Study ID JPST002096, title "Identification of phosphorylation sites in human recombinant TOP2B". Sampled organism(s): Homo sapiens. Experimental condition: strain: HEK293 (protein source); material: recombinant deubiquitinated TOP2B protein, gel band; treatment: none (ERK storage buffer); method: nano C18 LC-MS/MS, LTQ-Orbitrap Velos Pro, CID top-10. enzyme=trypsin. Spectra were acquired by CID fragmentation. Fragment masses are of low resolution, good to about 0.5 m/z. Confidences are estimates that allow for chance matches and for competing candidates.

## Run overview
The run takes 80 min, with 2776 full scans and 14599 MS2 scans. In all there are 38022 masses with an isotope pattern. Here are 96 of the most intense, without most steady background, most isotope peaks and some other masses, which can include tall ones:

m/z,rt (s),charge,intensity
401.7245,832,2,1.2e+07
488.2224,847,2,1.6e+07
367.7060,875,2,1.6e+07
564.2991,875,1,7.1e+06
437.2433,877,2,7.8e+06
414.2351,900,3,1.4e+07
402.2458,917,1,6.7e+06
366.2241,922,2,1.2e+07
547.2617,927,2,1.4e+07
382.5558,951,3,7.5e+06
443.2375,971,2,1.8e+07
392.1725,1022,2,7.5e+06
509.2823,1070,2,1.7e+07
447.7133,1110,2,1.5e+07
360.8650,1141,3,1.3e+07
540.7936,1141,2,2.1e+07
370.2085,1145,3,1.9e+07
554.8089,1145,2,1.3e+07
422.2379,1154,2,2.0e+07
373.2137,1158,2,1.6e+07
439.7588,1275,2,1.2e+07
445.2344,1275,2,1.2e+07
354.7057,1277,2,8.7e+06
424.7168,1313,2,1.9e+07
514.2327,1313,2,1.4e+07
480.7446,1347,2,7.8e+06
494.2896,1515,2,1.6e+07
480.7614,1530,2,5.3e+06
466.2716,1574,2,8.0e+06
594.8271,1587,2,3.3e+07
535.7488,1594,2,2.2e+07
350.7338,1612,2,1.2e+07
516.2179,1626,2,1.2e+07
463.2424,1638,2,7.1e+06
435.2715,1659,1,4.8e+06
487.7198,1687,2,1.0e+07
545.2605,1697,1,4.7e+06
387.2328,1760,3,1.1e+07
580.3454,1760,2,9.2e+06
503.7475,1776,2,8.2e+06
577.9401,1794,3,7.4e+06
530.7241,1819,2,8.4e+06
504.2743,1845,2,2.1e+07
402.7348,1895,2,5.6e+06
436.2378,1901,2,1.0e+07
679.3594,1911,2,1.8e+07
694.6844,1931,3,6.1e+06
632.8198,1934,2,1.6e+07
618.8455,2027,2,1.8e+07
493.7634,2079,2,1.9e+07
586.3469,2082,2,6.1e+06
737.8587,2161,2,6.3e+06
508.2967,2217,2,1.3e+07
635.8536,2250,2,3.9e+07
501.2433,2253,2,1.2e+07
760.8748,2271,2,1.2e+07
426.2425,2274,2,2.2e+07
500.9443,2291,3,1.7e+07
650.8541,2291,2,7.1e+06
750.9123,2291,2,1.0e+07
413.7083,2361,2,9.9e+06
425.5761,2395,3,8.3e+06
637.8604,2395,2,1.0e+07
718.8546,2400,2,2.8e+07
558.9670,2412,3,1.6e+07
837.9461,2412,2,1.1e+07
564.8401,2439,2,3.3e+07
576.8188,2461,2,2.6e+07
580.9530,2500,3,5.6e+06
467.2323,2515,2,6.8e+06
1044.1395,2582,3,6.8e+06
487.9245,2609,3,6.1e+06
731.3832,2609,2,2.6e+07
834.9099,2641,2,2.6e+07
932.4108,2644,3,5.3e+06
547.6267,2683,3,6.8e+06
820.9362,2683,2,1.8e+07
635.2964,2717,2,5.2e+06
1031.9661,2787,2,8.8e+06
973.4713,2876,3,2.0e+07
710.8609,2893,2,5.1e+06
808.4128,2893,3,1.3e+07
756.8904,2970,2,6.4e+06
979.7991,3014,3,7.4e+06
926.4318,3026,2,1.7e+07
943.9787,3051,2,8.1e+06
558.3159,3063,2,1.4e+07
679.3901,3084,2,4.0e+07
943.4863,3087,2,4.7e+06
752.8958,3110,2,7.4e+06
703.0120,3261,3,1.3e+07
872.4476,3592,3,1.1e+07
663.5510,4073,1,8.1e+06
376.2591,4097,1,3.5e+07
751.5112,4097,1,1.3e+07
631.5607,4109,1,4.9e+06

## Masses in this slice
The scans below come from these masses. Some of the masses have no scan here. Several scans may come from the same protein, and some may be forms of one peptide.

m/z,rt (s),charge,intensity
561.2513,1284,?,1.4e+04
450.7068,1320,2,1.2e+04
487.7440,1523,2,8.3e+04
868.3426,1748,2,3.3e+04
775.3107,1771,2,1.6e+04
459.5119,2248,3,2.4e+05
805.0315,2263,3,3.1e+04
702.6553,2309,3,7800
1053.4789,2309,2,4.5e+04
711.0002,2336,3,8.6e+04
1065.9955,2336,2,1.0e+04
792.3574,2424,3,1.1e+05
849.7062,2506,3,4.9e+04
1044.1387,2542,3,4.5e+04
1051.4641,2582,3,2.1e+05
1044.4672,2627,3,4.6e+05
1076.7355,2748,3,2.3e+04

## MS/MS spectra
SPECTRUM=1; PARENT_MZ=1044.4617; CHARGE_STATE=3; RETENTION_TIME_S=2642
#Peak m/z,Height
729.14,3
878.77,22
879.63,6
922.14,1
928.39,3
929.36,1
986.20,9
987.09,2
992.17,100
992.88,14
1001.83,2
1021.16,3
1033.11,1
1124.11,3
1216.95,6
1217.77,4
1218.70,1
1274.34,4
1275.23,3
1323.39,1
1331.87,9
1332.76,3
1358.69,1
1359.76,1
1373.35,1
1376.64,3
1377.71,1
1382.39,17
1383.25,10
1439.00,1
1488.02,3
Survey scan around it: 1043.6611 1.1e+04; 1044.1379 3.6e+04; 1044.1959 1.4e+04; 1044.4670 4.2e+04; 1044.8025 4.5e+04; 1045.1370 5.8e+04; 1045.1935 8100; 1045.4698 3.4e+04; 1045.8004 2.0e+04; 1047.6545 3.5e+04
Likeliest peptide: no confident match

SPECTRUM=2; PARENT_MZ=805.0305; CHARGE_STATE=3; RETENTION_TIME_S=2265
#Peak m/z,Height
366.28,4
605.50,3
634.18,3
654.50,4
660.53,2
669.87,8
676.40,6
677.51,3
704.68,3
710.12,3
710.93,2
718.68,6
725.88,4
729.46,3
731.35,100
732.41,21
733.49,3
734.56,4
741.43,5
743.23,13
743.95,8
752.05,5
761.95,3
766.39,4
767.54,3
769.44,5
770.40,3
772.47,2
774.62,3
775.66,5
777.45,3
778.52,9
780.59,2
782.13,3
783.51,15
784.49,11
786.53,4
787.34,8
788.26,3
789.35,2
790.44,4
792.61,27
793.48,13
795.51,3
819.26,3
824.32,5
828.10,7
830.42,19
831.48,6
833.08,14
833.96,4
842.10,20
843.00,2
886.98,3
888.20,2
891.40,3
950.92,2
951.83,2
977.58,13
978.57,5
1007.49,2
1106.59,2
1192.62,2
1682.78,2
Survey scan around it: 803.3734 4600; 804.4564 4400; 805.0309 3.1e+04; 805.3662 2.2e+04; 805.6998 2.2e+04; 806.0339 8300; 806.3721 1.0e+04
Likeliest peptide: VKAS[Phospho]PITNDGEDEFVPSDGLDK [highly likely]
Ion assignments:
y7²⁺ 366.28
b12-H3PO4²⁺ 605.50
y6 634.18
b12²⁺ 654.50
b13-H3PO4²⁺ 669.87
b6 676.40
b6 isotope 677.51
y7 731.35
y7 isotope 732.41
b14-H3PO4²⁺ 743.23
y14²⁺ 761.95
b7 777.45
b14-H2O²⁺ 783.51
b14²⁺ 792.61
y8 830.42
y8 isotope 831.48
b15-H2O²⁺ 833.08
b15²⁺ 842.10
b8 891.40
y9 977.58
y9 isotope 978.57
y10 1106.59
b11 1192.62
b15 1682.78

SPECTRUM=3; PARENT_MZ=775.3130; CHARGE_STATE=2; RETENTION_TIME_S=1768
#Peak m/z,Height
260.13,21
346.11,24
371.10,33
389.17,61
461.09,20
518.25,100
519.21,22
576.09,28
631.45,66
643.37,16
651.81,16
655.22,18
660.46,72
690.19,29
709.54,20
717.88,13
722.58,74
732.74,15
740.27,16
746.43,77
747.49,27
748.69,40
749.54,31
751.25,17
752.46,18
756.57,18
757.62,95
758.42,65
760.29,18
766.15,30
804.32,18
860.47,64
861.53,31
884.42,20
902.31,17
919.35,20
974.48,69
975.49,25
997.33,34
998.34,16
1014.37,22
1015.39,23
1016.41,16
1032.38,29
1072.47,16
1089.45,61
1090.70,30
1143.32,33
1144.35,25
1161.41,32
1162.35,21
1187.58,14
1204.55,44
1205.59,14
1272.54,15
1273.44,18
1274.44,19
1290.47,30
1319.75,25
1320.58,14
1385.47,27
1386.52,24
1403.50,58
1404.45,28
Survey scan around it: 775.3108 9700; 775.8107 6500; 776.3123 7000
Likeliest peptide: DDDDDNNDLEELK [almost certain]
Ion assignments:
y2 260.13
b3 346.11
y3 389.17
b4 461.09
y4 518.25
y4 isotope 519.21
b5 576.09
y5 631.45
y11²⁺ 660.46
b6 690.19
y12²⁺ 717.88
y6 746.43
y6 isotope 747.49
p-H2O²⁺ 766.15
b7 804.32
y7 860.47
y7 isotope 861.53
b8-NH3 902.31
b8 919.35
y8 974.48
y8 isotope 975.49
b9-H2O 1014.37
b9-NH3 1015.39
b9-NH3 isotope 1016.41
b9 1032.38
y9-NH3 1072.47
y9 1089.45
b10 1161.41
b10 isotope 1162.35
y10 1204.55
y10 isotope 1205.59
b11-NH3 1273.44
b11 1290.47
b12-H2O 1385.47
b12 1403.50
b12 isotope 1404.45

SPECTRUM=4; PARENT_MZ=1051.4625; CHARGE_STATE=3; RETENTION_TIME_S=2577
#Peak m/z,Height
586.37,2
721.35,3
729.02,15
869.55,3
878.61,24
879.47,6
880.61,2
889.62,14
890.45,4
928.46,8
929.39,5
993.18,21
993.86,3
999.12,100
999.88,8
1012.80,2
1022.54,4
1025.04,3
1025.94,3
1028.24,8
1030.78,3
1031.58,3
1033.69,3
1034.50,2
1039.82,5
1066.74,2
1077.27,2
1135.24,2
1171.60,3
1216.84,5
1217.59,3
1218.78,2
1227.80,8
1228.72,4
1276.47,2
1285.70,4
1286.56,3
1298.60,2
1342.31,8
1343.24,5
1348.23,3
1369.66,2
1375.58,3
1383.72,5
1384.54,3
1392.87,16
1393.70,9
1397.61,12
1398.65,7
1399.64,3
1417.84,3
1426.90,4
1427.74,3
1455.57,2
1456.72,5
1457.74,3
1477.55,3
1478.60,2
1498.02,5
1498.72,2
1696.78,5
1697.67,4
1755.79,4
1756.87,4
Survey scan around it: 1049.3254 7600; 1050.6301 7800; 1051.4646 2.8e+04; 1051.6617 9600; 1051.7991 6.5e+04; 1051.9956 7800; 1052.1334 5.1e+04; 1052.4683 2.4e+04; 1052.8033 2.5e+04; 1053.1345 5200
Likeliest peptide: ASPITNDGEDEFVPSDGLDKDEYTFSPGK + a sodium ion in place of a proton (+21.982 Da) (site open) [about even]
Ion assignments:
y13²⁺ 729.02
y16²⁺ 878.61
y8 928.46
y8 isotope 929.39
y27³⁺ 999.12
y10 1171.60
y22²⁺ 1227.80
b12 1298.60
y24²⁺ 1342.31
y25²⁺ 1392.87
b13 1397.61
b13 isotope 1398.65
y13 1456.72
y13 isotope 1457.74
b16 1696.78
b16 isotope 1697.67
y16 1755.79
y16 isotope 1756.87

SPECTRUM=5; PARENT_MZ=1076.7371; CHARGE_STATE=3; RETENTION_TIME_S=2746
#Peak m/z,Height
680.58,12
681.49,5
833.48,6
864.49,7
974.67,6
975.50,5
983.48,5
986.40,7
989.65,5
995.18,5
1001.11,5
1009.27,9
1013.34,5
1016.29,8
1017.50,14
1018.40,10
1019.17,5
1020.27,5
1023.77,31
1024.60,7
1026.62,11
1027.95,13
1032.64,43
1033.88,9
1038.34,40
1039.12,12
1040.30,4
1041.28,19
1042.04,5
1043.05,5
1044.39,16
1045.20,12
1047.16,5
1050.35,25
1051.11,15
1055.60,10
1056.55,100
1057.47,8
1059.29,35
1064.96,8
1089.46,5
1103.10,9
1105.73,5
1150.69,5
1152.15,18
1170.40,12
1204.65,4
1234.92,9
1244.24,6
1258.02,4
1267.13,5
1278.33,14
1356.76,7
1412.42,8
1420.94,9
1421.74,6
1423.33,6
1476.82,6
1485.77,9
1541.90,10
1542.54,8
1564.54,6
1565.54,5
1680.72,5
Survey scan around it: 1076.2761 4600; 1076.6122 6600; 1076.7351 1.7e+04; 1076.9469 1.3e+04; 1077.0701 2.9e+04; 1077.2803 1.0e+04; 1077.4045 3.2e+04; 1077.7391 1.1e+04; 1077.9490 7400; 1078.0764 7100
Likeliest peptide: YTFDFSEEEDDDADDDDDDNNDLEELK [highly likely]
Ion assignments:
y17²⁺ 983.48
y18²⁺ 1041.28
y9 1089.46
y19²⁺ 1105.73
y20²⁺ 1170.40
y10 1204.65
y21²⁺ 1234.92
y22²⁺ 1278.33
b24²⁺ 1420.94
b26²⁺ 1541.90
b13 1564.54
b13 isotope 1565.54

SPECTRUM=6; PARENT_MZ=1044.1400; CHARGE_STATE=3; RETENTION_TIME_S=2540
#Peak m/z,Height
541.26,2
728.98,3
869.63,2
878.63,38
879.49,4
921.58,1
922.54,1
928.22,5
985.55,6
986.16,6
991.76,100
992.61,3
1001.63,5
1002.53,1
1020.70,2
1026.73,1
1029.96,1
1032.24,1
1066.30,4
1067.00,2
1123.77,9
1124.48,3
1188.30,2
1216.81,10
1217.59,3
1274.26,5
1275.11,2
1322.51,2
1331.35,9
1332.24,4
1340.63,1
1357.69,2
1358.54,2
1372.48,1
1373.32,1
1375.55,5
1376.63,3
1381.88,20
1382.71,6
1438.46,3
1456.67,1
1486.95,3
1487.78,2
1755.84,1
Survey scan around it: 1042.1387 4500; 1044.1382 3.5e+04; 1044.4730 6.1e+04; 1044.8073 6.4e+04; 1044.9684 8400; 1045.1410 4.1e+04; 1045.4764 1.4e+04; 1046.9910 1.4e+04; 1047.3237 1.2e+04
Likeliest peptide: ASPITNDGEDEFVPSDGLDKDEYTFSPGK [almost certain]
Ion assignments:
y13²⁺ 728.98
y16²⁺ 878.63
y27³⁺ 991.76
y18²⁺ 1001.63
y19²⁺ 1066.30
y20²⁺ 1123.77
y22²⁺ 1216.81
y23²⁺ 1274.26
y24²⁺ 1331.35
b13-H2O 1357.69
b13-H2O isotope 1358.54
b13 1375.55
b13 isotope 1376.63
y25²⁺ 1381.88
y27²⁺ 1486.95
y16 1755.84

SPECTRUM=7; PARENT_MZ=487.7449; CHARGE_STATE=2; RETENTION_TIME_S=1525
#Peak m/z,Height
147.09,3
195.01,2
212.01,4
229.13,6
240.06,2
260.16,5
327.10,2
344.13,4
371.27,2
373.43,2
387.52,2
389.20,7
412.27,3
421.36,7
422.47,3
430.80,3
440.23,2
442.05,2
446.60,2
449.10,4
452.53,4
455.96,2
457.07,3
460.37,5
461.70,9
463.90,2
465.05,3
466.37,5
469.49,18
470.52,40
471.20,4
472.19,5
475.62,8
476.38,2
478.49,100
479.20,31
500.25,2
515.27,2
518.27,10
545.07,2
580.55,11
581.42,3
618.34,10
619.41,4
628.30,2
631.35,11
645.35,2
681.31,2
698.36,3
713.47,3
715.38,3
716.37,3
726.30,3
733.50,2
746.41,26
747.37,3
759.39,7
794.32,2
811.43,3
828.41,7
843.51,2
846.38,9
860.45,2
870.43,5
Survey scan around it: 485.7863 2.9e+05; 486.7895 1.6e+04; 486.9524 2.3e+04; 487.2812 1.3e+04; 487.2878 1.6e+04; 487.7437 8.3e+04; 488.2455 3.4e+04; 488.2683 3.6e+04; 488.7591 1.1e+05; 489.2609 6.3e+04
Relative to scan 3, this peptide measures about 575.14 Da lighter. Recurring here: that scan's y2, y3, y4, y5, y6 and y7. Moved by the same mass, divided by the ion's charge: scan 3's b7 to 229.13 (b2 here), b8 to 344.13 (b3 here), b11 to 715.38 (b6 here), b12 to 828.41 (b7 here), y12²⁺ to 430.80 (y7²⁺ here).
Likeliest peptide: NNDLEELK [almost certain]
Ion assignments:
y1 147.09
b2-NH3 212.01
b2 229.13
y2 260.16
b3-NH3 327.10
b3 344.13
y3-H2O 371.27
y3 389.20
y7²⁺ 430.80
p-H2O²⁺ 478.49
y4-H2O 500.25
y4 518.27
y5 631.35
b6 715.38
y6 746.41
y6 isotope 747.37
b7-NH3 811.43
b7 828.41
y7 860.45

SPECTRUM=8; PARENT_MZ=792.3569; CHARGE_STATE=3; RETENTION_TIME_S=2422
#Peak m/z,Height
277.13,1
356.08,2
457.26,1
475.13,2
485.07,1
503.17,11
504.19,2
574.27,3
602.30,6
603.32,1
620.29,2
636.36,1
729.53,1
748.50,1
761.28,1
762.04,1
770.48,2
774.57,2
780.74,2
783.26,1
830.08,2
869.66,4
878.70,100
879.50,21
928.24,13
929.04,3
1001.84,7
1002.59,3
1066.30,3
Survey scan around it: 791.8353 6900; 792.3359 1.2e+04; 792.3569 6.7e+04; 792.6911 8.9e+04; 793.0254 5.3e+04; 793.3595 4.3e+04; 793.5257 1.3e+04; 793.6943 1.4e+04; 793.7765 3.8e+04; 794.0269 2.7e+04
Compared with scan 6, the neutral mass is about 755.35 Da lighter. Recurring here: that scan's y16²⁺, y18²⁺ and y19²⁺. Shifted by that mass: scan 6's b13 to 620.29 (b5 here).
Likeliest peptide: EDEFVPSDGLDKDEYTFSPGK [highly likely]
Ion assignments:
b3-H2O 356.08
b4-H2O 503.17
b4-H2O isotope 504.19
b5-H2O 602.30
b5-H2O isotope 603.32
b5 620.29
y16-H2O²⁺ 869.66
y16²⁺ 878.70
y17²⁺ or y8 928.24
y18²⁺ 1001.84
y19²⁺ 1066.30

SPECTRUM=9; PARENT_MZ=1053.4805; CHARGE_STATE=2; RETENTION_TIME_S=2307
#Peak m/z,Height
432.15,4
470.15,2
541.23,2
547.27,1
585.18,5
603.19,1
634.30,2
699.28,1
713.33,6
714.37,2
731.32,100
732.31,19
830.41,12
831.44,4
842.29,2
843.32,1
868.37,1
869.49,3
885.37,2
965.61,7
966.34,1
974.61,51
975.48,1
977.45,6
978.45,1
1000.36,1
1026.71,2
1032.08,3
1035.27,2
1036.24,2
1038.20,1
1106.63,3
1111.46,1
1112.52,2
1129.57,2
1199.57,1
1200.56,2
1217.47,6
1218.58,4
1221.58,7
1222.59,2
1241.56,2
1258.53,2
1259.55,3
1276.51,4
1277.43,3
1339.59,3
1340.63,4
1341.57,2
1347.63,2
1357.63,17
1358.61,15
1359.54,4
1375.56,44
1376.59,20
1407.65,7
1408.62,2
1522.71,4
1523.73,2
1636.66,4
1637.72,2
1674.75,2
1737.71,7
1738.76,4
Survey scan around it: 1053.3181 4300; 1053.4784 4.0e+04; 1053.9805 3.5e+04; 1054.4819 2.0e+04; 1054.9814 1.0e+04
Relative to scan 6, the neutral mass is about 1024.45 Da lighter. Recurring here: scan 6's b13. Moved by the same mass, divided by the ion's charge: that scan's y16 to 731.32 (y7 here), y25²⁺ to 869.49 (y16²⁺ here), y27²⁺ to 974.61 (y18²⁺ here).
Likeliest peptide: ASPITNDGEDEFVPSDGLDK [almost certain]
Ion assignments:
y4 432.15
y5 547.27
y6 634.30
b7 699.28
y7-H2O 713.33
y7 731.32
y7 isotope 732.31
y8 830.41
y8 isotope 831.44
b9-NH3 868.37
y16²⁺ 869.49
b9 885.37
y18²⁺ 974.61
y9 977.45
y9 isotope 978.45
b10 1000.36
y10 1106.63
b11-H2O 1111.46
b11 1129.57
y11 1221.58
y11 isotope 1222.59
b12-H2O 1258.53
b12-NH3 1259.55
b12 1276.51
b12 isotope 1277.43
b13-H2O 1357.63
b13-H2O isotope 1358.61
b13 1375.56
b13 isotope 1376.59
y13 1407.65
y13 isotope 1408.62
y14 1522.71
y14 isotope 1523.73
y15 1636.66
y15 isotope 1637.72
y16 1737.71
y16 isotope 1738.76

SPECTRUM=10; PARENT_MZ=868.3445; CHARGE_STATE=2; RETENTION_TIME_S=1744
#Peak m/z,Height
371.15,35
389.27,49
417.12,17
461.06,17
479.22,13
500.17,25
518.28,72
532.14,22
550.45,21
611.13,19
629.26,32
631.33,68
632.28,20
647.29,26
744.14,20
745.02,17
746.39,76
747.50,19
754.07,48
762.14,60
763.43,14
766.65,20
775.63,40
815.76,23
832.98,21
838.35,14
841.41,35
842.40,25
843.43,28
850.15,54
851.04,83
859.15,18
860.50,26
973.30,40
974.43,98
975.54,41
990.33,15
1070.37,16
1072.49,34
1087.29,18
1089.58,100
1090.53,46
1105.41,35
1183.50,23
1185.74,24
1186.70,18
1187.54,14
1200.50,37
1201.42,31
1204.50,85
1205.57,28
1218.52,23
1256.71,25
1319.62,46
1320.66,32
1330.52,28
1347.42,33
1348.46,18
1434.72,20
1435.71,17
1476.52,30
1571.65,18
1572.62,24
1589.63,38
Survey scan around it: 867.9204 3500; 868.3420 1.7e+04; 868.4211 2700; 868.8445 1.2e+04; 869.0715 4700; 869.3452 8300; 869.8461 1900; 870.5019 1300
Compared with scan 3, this peptide measures about 186.06 Da heavier. Shared peaks include scan 3's y3, y4, y5, y6, y7, y8, y9 and y10. Shifted by that mass: scan 3's b3 to 532.14 (b5 here), b4 to 647.29 (b6 here), b5 to 762.14 (b7 here), b7 to 990.33 (b9 here), b8 to 1105.41 (b10 here).
Likeliest peptide: ADDDDDDNNDLEELK [almost certain]
Ion assignments:
y3 389.27
b4 417.12
y4 518.28
b5 532.14
b6-H2O 629.26
y5 631.33
y5 isotope 632.28
b6 647.29
b7-H2O 744.14
y6 746.39
y6 isotope 747.50
b7 762.14
y13²⁺ 775.63
y14²⁺ 832.98
y7-NH3 843.43
y7 860.50
b9-NH3 973.30
y8 974.43
y8 isotope 975.54
b9 990.33
b10-H2O 1087.29
y9 1089.58
y9 isotope 1090.53
b10 1105.41
y10 1204.50
y10 isotope 1205.57
b11 1218.52
y11 1319.62
y11 isotope 1320.66
b12-NH3 1330.52
b12 1347.42
b12 isotope 1348.46
y12 1434.72
y12 isotope 1435.71
b13 1476.52
b14-H2O 1571.65
b14-NH3 1572.62
b14 1589.63

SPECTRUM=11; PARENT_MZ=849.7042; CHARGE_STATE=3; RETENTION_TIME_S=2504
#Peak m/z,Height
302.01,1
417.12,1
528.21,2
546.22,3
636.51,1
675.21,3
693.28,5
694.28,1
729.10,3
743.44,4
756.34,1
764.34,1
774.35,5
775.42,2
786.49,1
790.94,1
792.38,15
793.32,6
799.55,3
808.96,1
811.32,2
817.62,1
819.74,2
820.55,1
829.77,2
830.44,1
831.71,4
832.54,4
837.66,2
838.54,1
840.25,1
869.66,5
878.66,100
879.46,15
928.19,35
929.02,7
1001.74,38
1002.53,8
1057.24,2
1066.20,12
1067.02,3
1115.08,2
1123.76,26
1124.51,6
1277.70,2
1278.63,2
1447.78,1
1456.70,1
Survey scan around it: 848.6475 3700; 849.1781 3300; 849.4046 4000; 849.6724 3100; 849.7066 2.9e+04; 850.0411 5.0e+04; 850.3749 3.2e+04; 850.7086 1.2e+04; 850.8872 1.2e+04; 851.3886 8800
Against scan 8, this peptide measures about 172.04 Da heavier. The peaks in common include that scan's y16²⁺, y18²⁺ and y19²⁺. Moved by the same mass: scan 8's b5 to 792.38 (b7 here).
Likeliest peptide: DGEDEFVPSDGLDKDEYTFSPGK [almost certain]
Ion assignments:
b4 417.12
b5 546.22
b6-H2O 675.21
b6 693.28
b6 isotope 694.28
y13²⁺ 729.10
b7-H2O 774.35
b7-H2O isotope 775.42
b7 792.38
b7 isotope 793.32
y7 799.55
y16-H2O²⁺ 869.66
y16²⁺ 878.66
y17²⁺ 928.19
y18²⁺ 1001.74
y19²⁺ 1066.20
y20²⁺ 1123.76
y13 1456.70

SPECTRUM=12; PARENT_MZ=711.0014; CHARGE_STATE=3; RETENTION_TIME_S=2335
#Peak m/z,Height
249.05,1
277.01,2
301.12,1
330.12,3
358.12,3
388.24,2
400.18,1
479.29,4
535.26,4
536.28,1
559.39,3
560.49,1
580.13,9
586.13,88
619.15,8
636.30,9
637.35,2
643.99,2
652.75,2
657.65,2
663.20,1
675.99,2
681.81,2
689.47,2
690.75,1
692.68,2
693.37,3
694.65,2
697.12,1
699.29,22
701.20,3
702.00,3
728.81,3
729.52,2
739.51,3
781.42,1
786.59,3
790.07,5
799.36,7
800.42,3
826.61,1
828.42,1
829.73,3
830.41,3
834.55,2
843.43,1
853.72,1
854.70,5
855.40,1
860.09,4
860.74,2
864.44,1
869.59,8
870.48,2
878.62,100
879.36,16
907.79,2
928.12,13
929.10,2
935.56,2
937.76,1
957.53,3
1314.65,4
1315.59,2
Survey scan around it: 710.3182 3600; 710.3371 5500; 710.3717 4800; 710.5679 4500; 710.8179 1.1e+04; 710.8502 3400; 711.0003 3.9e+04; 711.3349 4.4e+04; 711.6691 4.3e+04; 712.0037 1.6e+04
Compared with scan 11, the neutral mass is about 416.11 Da lighter. Recurring here: that scan's y7, y13²⁺, y16²⁺ and y17²⁺.
Likeliest peptide: EFVPSDGLDKDEYTFSPGK [almost certain]
Ion assignments:
b3-H2O 358.12
y4 388.24
y5 535.26
y5 isotope 536.28
y16-H2O³⁺ 580.13
y10²⁺ or y16³⁺ 586.13
y17³⁺ or y6-NH3 619.15
y6 636.30
y6 isotope 637.35
y11²⁺ 643.99
y13²⁺ 728.81
y14²⁺ 786.59
y7 799.36
y7 isotope 800.42
y15²⁺ 829.73
y16²⁺ 878.62
y17²⁺ 928.12
b12-H2O 1314.65

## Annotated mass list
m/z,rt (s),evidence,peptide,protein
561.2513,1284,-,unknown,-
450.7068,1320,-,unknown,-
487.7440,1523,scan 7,NNDLEELK,TOP2B
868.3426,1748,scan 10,ADDDDDDNNDLEELK,TOP2B
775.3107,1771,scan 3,DDDDDNNDLEELK,TOP2B
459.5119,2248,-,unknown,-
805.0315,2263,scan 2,VKAS[Phospho]PITNDGEDEFVPSDGLDK,TOP2B
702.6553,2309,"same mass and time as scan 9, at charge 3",ASPITNDGEDEFVPSDGLDK,TOP2B
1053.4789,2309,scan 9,ASPITNDGEDEFVPSDGLDK,TOP2B
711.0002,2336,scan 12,EFVPSDGLDKDEYTFSPGK,TOP2B
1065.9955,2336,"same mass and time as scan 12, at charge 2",EFVPSDGLDKDEYTFSPGK,TOP2B
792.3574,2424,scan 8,EDEFVPSDGLDKDEYTFSPGK,TOP2B
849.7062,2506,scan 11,DGEDEFVPSDGLDKDEYTFSPGK,TOP2B
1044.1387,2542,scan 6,ASPITNDGEDEFVPSDGLDKDEYTFSPGK,TOP2B
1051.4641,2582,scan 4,ASPITNDGEDEFVPSDGLDKDEYTFSPGK with a sodium ion in place of a proton (+21.982 Da) (unlocalised) (only a guess),"TOP2B, if the peptide is right"
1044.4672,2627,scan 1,unknown,-
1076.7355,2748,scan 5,YTFDFSEEEDDDADDDDDDNNDLEELK,TOP2B

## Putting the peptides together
- Scans 2, 3, 5, 6, 7, 8, 9, 10, 11 and 12: 10 peptides of DNA topoisomerase 2-beta (TOP2B, Q02880). These scans cover residues 1370-1427 of its 1626 residues. Scan 4 may belong here too.